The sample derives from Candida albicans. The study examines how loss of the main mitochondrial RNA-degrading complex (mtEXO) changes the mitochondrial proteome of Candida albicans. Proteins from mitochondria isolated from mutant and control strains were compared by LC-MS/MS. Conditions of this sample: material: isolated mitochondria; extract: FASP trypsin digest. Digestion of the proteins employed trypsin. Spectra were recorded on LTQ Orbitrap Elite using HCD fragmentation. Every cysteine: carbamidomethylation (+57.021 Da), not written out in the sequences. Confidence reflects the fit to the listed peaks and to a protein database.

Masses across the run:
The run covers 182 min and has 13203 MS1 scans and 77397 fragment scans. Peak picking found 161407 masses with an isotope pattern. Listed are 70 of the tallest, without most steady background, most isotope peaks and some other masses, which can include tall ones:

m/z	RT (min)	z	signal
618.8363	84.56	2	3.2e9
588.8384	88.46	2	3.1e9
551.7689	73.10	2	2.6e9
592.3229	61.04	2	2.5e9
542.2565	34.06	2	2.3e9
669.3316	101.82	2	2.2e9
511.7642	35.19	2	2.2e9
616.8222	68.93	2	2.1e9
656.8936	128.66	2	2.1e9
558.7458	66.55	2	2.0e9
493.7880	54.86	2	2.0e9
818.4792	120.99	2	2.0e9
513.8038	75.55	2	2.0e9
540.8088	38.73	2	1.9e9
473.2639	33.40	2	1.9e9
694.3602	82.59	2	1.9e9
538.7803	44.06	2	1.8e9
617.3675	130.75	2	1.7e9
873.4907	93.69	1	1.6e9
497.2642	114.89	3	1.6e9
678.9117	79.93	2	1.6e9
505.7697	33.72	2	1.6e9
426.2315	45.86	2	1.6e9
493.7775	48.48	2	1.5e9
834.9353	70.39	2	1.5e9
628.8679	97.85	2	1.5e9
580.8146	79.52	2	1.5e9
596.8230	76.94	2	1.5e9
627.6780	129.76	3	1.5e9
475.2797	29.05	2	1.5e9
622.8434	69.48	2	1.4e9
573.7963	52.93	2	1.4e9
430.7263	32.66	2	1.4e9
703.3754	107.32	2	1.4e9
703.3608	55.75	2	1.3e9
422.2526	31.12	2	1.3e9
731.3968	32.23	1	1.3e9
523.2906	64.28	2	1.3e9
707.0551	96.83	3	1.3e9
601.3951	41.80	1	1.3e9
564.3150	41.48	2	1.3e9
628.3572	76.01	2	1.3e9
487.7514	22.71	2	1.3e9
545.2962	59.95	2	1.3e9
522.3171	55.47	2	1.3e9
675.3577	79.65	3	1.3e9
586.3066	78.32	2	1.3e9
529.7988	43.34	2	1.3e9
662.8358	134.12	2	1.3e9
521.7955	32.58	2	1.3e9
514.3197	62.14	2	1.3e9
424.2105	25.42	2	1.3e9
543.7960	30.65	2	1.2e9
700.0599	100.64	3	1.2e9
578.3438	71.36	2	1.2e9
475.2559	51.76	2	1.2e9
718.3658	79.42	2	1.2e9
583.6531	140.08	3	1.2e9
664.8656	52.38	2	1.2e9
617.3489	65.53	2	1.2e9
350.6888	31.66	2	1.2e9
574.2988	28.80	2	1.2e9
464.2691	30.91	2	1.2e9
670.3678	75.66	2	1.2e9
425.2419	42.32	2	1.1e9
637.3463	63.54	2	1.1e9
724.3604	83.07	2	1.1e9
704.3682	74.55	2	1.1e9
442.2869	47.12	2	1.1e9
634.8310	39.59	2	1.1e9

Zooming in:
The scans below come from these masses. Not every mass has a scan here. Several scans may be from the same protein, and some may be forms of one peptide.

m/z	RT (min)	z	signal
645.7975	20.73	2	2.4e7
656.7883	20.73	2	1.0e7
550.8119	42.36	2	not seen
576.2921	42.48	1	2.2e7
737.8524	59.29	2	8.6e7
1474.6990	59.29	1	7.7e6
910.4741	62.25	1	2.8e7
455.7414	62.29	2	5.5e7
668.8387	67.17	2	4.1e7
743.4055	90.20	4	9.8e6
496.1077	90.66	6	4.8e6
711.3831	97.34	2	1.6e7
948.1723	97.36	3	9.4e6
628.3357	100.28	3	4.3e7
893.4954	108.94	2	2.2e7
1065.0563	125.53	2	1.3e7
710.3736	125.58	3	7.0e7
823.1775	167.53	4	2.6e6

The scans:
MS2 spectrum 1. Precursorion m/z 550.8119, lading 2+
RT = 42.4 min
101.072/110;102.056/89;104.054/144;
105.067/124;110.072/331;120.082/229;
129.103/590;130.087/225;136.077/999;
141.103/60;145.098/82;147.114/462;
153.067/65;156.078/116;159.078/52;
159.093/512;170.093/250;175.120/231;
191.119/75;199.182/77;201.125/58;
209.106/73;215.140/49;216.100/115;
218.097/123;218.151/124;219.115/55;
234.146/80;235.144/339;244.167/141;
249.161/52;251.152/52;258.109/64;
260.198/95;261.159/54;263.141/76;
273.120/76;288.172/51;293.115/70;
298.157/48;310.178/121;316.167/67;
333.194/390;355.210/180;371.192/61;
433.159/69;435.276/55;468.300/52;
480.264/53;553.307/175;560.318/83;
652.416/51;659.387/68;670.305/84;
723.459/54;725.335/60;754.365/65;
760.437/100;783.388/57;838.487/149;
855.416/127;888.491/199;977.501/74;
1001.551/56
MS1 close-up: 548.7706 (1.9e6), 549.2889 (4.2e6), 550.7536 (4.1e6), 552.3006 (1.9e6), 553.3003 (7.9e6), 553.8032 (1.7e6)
Fragment annotation:
y1 147.114
y2 218.151
y3 355.210
y4 468.300
y6 652.416
y7 723.459
y8 838.487
y9 1001.551
b2 263.141
y1-18 129.103
y1-17 130.087
y2-17 201.125
a2 235.144
int DAA 258.109
int DAAL 371.192
int ALIH 435.276
immonium H 110.072
immonium Y 136.077
Rank 1: VYDAALIHAK
Conf.: confident, 99%
Protein: Mis12p (MIS12, A0A1D8PRL4)

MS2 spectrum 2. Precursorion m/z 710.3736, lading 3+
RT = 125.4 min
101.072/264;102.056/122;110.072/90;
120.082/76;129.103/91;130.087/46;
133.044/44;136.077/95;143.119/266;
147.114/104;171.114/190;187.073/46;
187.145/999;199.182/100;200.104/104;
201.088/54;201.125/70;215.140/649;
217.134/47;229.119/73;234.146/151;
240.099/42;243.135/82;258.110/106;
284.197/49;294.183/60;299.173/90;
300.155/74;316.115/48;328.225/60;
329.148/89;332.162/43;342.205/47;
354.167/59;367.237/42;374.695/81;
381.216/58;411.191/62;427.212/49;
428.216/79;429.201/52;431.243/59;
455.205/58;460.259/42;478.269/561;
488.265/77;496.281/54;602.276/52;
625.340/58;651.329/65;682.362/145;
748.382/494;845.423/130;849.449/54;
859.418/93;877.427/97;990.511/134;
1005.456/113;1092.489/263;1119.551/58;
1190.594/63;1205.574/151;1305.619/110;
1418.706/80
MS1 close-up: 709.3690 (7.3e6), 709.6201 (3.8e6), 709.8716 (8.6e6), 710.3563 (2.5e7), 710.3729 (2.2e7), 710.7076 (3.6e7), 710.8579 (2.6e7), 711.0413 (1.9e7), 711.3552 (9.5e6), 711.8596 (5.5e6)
Fragment annotation:
y1 147.114
y2 294.183
y3 431.243
y4 488.265
y5 651.329
y6 748.382
y6^2 374.695
y7 877.427
y8 990.511
y9 1119.551
y10 1190.594
y11 1305.619
y12 1418.706
b2 171.114
b3 299.173
b4 428.216
y1-18 129.103
y1-17 130.087
y7-18 859.418
b4-17 411.191
a2 143.119
int LGI 284.197
int ELG 300.155
int DAE 316.115
int AQE 329.148
int ILD 342.205
int LDAE 429.201
int PYGH 455.205
int PYGHF 602.276
immonium Q 101.072
immonium E 102.056
immonium H 110.072
immonium F 120.082
immonium Y 136.077
Rank 1: VAQELGILDAELEPYGHFK
Conf.: confident, 99%
Protein: Mis12p (MIS12, A0A1D8PRL4)

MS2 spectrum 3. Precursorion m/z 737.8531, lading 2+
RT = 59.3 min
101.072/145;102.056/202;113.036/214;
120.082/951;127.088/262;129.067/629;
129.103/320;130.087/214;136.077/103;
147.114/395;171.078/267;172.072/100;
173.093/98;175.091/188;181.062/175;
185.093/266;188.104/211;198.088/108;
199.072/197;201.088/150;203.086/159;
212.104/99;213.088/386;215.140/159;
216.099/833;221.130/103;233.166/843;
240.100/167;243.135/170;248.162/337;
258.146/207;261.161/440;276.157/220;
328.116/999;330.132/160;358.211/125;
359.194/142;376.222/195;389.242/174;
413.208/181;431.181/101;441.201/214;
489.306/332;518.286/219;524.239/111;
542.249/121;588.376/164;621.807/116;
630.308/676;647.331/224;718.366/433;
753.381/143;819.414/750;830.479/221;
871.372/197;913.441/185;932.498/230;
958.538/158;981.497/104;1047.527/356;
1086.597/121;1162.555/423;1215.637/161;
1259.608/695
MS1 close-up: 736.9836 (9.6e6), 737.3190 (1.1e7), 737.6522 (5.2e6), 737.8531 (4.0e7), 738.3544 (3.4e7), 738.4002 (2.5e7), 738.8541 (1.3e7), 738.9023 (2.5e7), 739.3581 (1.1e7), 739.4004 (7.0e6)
Fragment annotation:
y1 147.114
y2 276.157
y3 389.242
y4 518.286
y5 647.331
y6 718.366
y7 819.414
y8 932.498
y9 1047.527
y10 1162.555
y11 1259.608
y11^2 630.308
b2 216.099
y1-18 129.103
y1-17 130.087
y2-18 258.146
b2-18 198.088
b2-17 199.072
a2 188.104
int PDD 328.116
int AEE 330.132
int TAEE 431.181
int PDDL 441.201
int PDDLT 542.249
immonium E 102.056
Rank 1: TNPDDLTAEEIEK
Conf.: confident, 99%
Protein: Mis12p (MIS12, A0A1D8PRL4)
Likely also present: FLEQQNQVLQTK (2+), giving y2 248.162, b2 261.161, y3 376.222, y4 489.306, y5 588.376, y7 830.479, y8 958.538, y9 1086.597, y10 1215.637

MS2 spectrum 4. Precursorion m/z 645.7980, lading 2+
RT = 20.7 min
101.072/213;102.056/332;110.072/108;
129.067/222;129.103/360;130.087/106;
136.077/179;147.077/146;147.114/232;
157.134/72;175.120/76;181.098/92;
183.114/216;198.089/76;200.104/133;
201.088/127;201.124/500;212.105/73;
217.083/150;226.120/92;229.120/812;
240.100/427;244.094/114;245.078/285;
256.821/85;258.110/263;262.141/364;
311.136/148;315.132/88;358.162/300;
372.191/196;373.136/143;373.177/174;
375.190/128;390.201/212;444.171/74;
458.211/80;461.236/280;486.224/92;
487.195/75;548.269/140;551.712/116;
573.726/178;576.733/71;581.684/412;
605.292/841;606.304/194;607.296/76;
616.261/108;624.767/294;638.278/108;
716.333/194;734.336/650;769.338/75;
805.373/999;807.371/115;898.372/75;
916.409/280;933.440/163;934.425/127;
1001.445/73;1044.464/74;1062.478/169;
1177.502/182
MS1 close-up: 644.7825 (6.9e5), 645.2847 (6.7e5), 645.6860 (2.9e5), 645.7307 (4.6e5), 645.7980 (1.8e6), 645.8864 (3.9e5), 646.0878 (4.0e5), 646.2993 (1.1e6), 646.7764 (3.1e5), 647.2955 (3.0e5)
Fragment annotation:
y1 147.114
y2 262.141
y3 390.201
y4 461.236
y5 548.269
y6 605.292
y7 734.336
y8 805.373
y9 933.440
y10 1062.478
y11 1177.502
b2 229.120
b3 358.162
b4 486.224
y1-18 129.103
y1-17 130.087
y3-18 372.191
y3-17 373.177
y9-17 916.409
y9-18^2 458.211
y10-18 1044.464
a2 201.124
int QA 200.104
int AE 201.088
int DE-28 217.083
int EQ-18 240.100
int QD 244.094
int DE 245.078
int EQ 258.110
int AQD 315.132
int DEQ 373.136
immonium Q 101.072
immonium E 102.056
Rank 1: LDEQAEGSAQDK
Conf.: confident, 99%
Protein: Mis12p (MIS12, A0A1D8PRL4)

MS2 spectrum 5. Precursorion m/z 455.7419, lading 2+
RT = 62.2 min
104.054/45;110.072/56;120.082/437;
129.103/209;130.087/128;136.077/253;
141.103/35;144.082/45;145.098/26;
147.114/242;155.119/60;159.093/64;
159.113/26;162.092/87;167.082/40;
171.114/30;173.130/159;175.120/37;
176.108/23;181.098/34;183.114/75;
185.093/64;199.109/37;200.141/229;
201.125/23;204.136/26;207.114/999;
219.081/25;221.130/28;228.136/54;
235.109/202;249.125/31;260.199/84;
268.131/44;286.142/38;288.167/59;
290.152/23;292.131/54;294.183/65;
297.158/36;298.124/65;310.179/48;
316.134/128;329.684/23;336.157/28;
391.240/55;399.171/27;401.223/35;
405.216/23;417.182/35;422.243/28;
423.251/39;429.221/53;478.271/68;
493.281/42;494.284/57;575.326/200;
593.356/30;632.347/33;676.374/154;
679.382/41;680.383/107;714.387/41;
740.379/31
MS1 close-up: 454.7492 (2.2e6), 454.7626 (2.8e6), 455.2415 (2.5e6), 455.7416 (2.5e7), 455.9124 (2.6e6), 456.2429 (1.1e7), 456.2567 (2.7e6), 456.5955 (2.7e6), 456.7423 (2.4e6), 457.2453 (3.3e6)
Fragment annotation:
y1 147.114
y2 260.199
y3 391.240
y4 478.271
y5 575.326
y5^2 288.167
y6 676.374
b2 235.109
b3 336.157
y1-18 129.103
y1-17 130.087
y6-18^2 329.684
a2 207.114
int PS-18 167.082
int TP-28 171.114
int TP-18 181.098
int PS 185.093
int TP 199.109
int SM 219.081
int FT-28 221.130
int FT 249.125
int TPS-18 268.131
int TPS 286.142
int PSM-18 298.124
int PSM 316.134
int TPSM 417.182
int PSML 429.221
immonium M 104.054
immonium F 120.082
Rank 1: SFTPSMLK
Conf.: confident, 99%
Protein: Mis12p (MIS12, A0A1D8PRL4)

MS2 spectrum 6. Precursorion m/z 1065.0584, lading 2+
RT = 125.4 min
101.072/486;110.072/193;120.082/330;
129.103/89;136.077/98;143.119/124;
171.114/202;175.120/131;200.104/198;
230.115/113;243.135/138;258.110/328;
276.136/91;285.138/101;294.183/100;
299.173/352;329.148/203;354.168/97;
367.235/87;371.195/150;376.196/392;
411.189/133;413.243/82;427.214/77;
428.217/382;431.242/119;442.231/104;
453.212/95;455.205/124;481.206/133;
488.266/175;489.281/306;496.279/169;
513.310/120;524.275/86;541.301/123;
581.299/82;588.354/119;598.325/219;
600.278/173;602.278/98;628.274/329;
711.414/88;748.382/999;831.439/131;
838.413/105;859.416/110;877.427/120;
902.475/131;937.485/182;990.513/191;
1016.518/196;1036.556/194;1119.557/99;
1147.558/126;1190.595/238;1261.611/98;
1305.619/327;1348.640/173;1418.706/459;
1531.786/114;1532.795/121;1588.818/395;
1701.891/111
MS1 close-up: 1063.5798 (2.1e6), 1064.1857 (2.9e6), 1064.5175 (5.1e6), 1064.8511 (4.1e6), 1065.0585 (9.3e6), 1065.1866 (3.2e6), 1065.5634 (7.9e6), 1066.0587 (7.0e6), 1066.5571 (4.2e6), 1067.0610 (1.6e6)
The same neutral mass as scan 2, at another charge and at about the same time. The peaks in common include that scan's y4, y6, y7, y8, y9, y10, y11 and y12.
Fragment annotation:
y2 294.183
y3 431.242
y4 488.266
y6 748.382
y7 877.427
y8 990.513
y9 1119.557
y10 1190.595
y11 1305.619
y12 1418.706
y13 1531.786
y14 1588.818
y15 1701.891
b2 171.114
b3 299.173
b4 428.217
b5 541.301
b6 598.325
b7 711.414
y1-18 129.103
y7-18 859.416
b4-17 411.189
b5-17 524.275
b6-17 581.299
a2 143.119
a5 513.310
int AQ 200.104
int QE-28 230.115
int EL 243.135
int QE 258.110
int HF 285.138
int AQE 329.148
int QEL 371.195
int ELGI 413.243
int AQEL 442.231
int PYGH 455.205
int PYGHF 602.278
immonium Q 101.072
immonium H 110.072
immonium F 120.082
immonium Y 136.077
y13 isotope 1532.795
Rank 1: VAQELGILDAELEPYGHFK
Conf.: confident, 99%
Protein: Mis12p (MIS12, A0A1D8PRL4)

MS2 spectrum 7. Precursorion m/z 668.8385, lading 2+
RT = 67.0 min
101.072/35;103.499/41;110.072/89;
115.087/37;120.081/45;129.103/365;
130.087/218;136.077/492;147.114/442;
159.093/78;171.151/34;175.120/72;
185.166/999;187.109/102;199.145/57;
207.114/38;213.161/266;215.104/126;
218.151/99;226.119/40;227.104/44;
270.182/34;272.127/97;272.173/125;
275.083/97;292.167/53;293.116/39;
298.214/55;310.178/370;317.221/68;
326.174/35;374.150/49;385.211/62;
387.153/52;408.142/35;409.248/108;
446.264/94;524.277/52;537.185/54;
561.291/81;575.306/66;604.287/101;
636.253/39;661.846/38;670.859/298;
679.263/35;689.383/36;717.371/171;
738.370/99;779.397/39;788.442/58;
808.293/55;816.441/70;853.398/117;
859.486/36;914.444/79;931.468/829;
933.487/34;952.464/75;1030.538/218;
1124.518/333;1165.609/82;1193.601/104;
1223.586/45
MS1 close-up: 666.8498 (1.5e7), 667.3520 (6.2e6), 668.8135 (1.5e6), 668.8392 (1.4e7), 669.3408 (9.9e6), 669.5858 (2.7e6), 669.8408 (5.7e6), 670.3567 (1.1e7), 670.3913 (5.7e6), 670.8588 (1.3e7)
Fragment annotation:
y1 147.114
y2 218.151
y3 317.221
y4 446.264
y5 575.306
y6 738.370
y7 853.398
y8 952.464
y10 1124.518
y11 1223.586
b2 213.161
b3 270.182
b4 385.211
y1-18 129.103
y1-17 130.087
a2 185.166
int DV-28 187.109
int DV 215.104
int VGD 272.127
int YE 293.116
int GDVD 387.153
int DYE 408.142
int DYEE 537.185
immonium Y 136.077
Rank 1: LVGDVDYEEVAK
Conf.: confident, 99%
Protein: Mis12p (MIS12, A0A1D8PRL4)

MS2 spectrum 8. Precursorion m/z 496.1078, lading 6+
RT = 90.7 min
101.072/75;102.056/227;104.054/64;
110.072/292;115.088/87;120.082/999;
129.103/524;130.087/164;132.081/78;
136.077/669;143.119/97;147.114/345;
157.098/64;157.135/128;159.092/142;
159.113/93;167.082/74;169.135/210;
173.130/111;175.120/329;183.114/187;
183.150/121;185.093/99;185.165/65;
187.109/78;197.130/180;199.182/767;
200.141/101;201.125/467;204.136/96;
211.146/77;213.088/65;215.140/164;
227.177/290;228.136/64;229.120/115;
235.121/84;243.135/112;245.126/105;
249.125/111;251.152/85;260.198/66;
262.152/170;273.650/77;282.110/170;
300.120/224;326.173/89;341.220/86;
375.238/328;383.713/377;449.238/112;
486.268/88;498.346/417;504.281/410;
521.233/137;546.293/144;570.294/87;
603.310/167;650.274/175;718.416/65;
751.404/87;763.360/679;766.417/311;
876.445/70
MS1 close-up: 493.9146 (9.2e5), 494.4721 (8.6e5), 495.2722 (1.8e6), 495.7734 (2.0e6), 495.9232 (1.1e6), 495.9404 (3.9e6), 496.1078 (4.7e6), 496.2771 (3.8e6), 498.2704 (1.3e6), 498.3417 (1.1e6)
Fragment annotation:
y1 175.120
y2 262.152
y3 375.238
y4 504.281
b2 200.141
b5 603.310
b13^2 751.404
y2-17 245.126
y4-18 486.268
b2-17 183.114
int PSD-18 282.110
int PSD 300.120
int LNI 341.220
immonium E 102.056
immonium H 110.072
immonium F 120.082
Rank 1: KAHEHGFKPLELNIKDPVPSDIEISR with an M+2 precursor
Conf.: probable, 90%
Protein: Mis12p (MIS12, A0A1D8PRL4)

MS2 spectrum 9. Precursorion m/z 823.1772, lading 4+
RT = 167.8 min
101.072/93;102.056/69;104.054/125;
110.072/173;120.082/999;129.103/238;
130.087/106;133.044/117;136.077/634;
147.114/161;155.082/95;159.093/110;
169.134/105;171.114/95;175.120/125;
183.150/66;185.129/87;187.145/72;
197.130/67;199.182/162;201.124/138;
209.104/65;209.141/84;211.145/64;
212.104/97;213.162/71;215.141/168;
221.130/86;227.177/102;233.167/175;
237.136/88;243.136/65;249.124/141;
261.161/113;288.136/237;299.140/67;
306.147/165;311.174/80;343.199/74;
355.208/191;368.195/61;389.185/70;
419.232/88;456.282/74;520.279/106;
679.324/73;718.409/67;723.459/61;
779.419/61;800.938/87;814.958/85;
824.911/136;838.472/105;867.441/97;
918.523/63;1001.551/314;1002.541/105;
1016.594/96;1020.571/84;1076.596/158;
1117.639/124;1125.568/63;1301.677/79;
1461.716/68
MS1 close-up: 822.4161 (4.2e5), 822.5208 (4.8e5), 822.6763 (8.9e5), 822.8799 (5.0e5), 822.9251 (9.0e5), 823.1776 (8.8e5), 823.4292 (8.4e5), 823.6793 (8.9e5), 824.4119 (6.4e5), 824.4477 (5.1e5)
Fragment annotation:
y1 147.114
y3 355.208
y7 723.459
y8 838.472
y9 1001.551
y12 1301.677
y13 1461.716
b3 306.147
b4 419.232
b5 520.279
y1-18 129.103
y1-17 130.087
y2-17 201.124
b3-18 288.136
int PG 155.082
int PV-28 169.134
int VA 171.114
int AL 185.129
int IT-28 187.145
int PV 197.130
int LI-28 199.182
int HA 209.104
int PGG 212.104
int IT 215.141
int LI 227.177
int FI-28 233.167
int FI 261.161
int VPGG 311.174
int PGGVG 368.195
immonium M 104.054
immonium H 110.072
immonium F 120.082
immonium C(cam) 133.044
immonium Y 136.077
Rank 1: ASFITPVPGGVGPMTVAMLCSNVYDAALIHAK with an M+2 precursor
Conf.: probable, 90%
Protein: Mis12p (MIS12, A0A1D8PRL4)

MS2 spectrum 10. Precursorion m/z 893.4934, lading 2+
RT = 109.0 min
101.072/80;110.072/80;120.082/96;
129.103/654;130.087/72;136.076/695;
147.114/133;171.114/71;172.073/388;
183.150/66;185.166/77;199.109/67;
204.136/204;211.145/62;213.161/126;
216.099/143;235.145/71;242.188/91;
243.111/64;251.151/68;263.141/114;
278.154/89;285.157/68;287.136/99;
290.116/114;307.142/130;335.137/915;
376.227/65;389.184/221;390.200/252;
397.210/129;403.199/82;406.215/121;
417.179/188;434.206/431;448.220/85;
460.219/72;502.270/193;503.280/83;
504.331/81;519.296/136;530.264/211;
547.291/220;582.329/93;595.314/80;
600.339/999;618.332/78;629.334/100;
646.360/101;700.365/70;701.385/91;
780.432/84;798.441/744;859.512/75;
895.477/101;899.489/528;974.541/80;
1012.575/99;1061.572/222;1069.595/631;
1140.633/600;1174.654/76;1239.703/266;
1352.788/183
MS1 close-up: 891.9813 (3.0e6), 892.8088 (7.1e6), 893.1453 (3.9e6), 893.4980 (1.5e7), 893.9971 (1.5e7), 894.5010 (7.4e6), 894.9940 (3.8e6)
Fragment annotation:
y1 147.114
y2 204.136
y4 390.200
y5 503.280
y6 600.339
y7 701.385
y8 798.441
y9 899.489
y10 1012.575
y11 1069.595
y12 1140.633
y13 1239.703
y14 1352.788
b2 172.073
b3 335.137
b4 434.206
b5 547.291
b6 646.360
y1-18 129.103
y1-17 130.087
y6-18 582.329
y8-18 780.432
b4-17 417.179
b5-17 530.264
b6-17 629.334
b7-17 700.365
a3 307.142
a5 519.296
int VA 171.114
int PL-28 183.150
int VL-28 185.166
int TP 199.109
int PL 211.145
int VL 213.161
int YV-28 235.145
int YV 263.141
int YVL 376.227
int TPTP 397.210
int PTPLGE 595.314
immonium Y 136.076
Rank 1: GNYVLVAGITPTPLGEGK
Conf.: confident, 99%
Protein: Mis12p (MIS12, A0A1D8PRL4)
Likely also present: LKPAFGGTTTAGNASQISDGAAGVLLMK (3+), giving b2 242.188, y2 278.154, y9 859.512, b10 974.541, y11 1061.572, y12 1174.654

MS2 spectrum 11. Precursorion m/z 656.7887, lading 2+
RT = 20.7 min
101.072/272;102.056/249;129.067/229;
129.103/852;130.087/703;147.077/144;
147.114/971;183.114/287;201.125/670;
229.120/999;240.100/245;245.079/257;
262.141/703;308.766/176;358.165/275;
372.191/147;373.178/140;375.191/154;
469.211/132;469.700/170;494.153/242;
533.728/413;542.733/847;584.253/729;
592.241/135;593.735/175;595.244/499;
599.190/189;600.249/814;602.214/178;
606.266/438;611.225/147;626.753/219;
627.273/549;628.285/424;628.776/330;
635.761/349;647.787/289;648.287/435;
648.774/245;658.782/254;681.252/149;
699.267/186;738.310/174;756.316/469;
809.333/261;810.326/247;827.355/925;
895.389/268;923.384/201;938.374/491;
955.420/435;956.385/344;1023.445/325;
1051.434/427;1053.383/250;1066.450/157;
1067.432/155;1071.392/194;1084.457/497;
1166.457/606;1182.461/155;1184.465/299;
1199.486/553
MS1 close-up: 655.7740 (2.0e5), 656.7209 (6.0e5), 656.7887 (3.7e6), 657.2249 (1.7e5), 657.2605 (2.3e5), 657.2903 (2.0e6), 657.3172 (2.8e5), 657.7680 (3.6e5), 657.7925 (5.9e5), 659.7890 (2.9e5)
Against scan 4, this peptide measures about 21.98 Da heavier. Shared peaks include scan 4's b2, b3, y1 and y2. Shifted by that mass: scan 4's y7 to 756.316, y8 to 827.355, y9 to 955.420, y10 to 1084.457, y11 to 1199.486.
Fragment annotation:
y1 147.114
y2 262.141
y7 756.316
y8 827.355
y9 955.420
y10 1084.457
y10^2 542.733
y11 1199.486
y11^2 600.249
b2 229.120
b3 358.165
b9 923.384
b10 1051.434
b11 1166.457
y1-18 129.103
y1-17 130.087
y3-18 372.191
y3-17 373.178
y7-18 738.310
y8-17 810.326
y9-18^2 469.211
y9-17^2 469.700
y10-18 1066.450
y10-17 1067.432
y10-18^2 533.728
y11-17 1182.461
a2 201.125
a9 895.389
a10 1023.445
precursor-18^2 647.787
int DE 245.079
immonium Q 101.072
immonium E 102.056
precursor-18^2 isotope 648.287
Rank 1: LDEQAEGSAQDK, carrying a sodium ion in place of a proton (+21.982 Da) at an undetermined site
Conf.: probable, 90%
Protein: Mis12p (MIS12, A0A1D8PRL4)

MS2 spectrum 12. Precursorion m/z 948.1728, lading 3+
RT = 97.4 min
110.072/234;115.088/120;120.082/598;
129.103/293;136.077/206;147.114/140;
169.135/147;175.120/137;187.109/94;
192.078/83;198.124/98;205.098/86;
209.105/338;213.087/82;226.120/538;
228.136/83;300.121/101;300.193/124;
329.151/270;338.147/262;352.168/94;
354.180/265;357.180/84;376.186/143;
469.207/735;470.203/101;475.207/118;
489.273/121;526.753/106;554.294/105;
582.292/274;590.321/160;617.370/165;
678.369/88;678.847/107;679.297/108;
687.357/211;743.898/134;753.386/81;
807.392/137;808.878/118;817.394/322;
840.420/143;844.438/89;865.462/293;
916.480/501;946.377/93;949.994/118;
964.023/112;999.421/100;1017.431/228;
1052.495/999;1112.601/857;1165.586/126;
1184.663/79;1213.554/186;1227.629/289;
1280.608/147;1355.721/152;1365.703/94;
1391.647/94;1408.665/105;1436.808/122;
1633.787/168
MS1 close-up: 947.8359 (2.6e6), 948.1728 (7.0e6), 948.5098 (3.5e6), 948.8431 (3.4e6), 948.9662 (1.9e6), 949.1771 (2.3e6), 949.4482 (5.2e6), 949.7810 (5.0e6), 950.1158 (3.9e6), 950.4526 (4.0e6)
Fragment annotation:
y1 175.120
y5 617.370
y8 916.480
y10 1112.601
y11 1227.629
y12 1355.721
y12^2 678.369
b2 209.105
b3 338.147
b4 475.207
b6 679.297
b7 807.392
b12^2 687.357
b13^2 743.898
b15^2 865.462
b12-17^2 678.847
int PSD 300.121
int ELN 357.180
immonium H 110.072
immonium F 120.082
Rank 1: AHEHGFKPLELNIKDPVPSDIEISR with an M+1 precursor
Conf.: confident, 99%
Protein: Mis12p (MIS12, A0A1D8PRL4)

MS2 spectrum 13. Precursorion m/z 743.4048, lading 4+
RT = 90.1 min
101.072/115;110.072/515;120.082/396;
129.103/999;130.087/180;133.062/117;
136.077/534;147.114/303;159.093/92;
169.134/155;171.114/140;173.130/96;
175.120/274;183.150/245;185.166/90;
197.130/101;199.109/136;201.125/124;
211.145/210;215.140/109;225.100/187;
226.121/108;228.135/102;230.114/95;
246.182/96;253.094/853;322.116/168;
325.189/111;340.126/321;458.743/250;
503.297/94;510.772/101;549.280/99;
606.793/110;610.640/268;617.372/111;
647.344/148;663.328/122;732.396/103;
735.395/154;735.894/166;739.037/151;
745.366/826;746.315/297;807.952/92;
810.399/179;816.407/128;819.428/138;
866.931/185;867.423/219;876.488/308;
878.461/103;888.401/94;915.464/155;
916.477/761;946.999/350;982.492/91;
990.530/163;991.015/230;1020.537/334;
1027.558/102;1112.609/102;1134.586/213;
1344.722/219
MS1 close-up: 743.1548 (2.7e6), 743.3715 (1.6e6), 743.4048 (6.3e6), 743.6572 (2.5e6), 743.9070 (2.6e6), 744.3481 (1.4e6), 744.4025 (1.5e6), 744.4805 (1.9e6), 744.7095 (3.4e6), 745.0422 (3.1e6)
Fragment annotation:
y1 175.120
y5 617.372
y6 732.396
y7 819.428
y8 916.477
y8^2 458.743
y10 1112.609
y23^3 878.461
b14^2 807.952
b18^2 1027.558
immonium H 110.072
immonium F 120.082
Rank 1: KAHEHGFKPLELNIKDPVPSDIEISR with an M+1 precursor
Conf.: probable, 90%
Protein: Mis12p (MIS12, A0A1D8PRL4)

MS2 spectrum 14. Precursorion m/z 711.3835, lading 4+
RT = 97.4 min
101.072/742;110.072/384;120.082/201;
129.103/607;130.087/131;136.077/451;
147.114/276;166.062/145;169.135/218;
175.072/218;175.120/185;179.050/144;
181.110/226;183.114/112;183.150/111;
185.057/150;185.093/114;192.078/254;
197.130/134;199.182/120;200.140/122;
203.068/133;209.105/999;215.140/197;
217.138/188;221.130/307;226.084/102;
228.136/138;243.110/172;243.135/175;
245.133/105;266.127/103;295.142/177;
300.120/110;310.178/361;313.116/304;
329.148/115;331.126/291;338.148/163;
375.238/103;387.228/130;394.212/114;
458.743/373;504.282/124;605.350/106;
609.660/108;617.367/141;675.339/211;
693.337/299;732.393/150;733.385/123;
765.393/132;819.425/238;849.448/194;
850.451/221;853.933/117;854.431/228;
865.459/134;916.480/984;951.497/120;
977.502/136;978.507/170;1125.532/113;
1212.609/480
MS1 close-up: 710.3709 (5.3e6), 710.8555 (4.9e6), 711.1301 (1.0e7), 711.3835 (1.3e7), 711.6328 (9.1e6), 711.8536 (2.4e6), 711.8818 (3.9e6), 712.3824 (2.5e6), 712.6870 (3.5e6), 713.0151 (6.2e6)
Fragment annotation:
y1 175.120
y3 375.238
y4 504.282
y5 617.367
y6 732.393
y7 819.425
y8 916.480
y8^2 458.743
b2 209.105
b3 338.148
b15^2 865.459
b16^3 609.660
a2 181.110
int PSD 300.120
immonium H 110.072
immonium F 120.082
Rank 1: AHEHGFKPLELNIKDPVPSDIEISR with an M+1 precursor
Conf.: probable, 90%
Protein: Mis12p (MIS12, A0A1D8PRL4)

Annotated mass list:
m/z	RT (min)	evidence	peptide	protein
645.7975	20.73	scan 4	LDEQAEGSAQDK	MIS12
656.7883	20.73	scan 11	LDEQAEGSAQDK with a sodium ion in place of a proton (+21.982 Da) (unlocalised)	MIS12
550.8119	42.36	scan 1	VYDAALIHAK	MIS12
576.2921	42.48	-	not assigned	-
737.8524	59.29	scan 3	TNPDDLTAEEIEK	MIS12
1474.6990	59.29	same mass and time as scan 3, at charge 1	TNPDDLTAEEIEK	MIS12
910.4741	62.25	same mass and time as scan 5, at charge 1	SFTPSMLK	MIS12
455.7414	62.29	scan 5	SFTPSMLK	MIS12
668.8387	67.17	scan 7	LVGDVDYEEVAK	MIS12
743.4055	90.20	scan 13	KAHEHGFKPLELNIKDPVPSDIEISR with an M+1 precursor	MIS12
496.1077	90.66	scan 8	KAHEHGFKPLELNIKDPVPSDIEISR with an M+2 precursor	MIS12
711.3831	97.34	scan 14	AHEHGFKPLELNIKDPVPSDIEISR with an M+1 precursor	MIS12
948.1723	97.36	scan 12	AHEHGFKPLELNIKDPVPSDIEISR with an M+1 precursor	MIS12
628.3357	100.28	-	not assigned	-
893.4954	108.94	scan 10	GNYVLVAGITPTPLGEGK	MIS12
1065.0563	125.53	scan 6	VAQELGILDAELEPYGHFK	MIS12
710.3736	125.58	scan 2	VAQELGILDAELEPYGHFK	MIS12
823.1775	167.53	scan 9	ASFITPVPGGVGPMTVAMLCSNVYDAALIHAK with an M+2 precursor	MIS12

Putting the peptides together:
- Scans 1, 2, 3, 4, 5, 6, 7, 8, 9, 10, 11, 12, 13 and 14: 10 peptides of Mis12p (MIS12, A0A1D8PRL4). These scans cover residues 324-335, 337-394, 404-422, 434-463, 566-573 and 583-595 of its 1025 residues.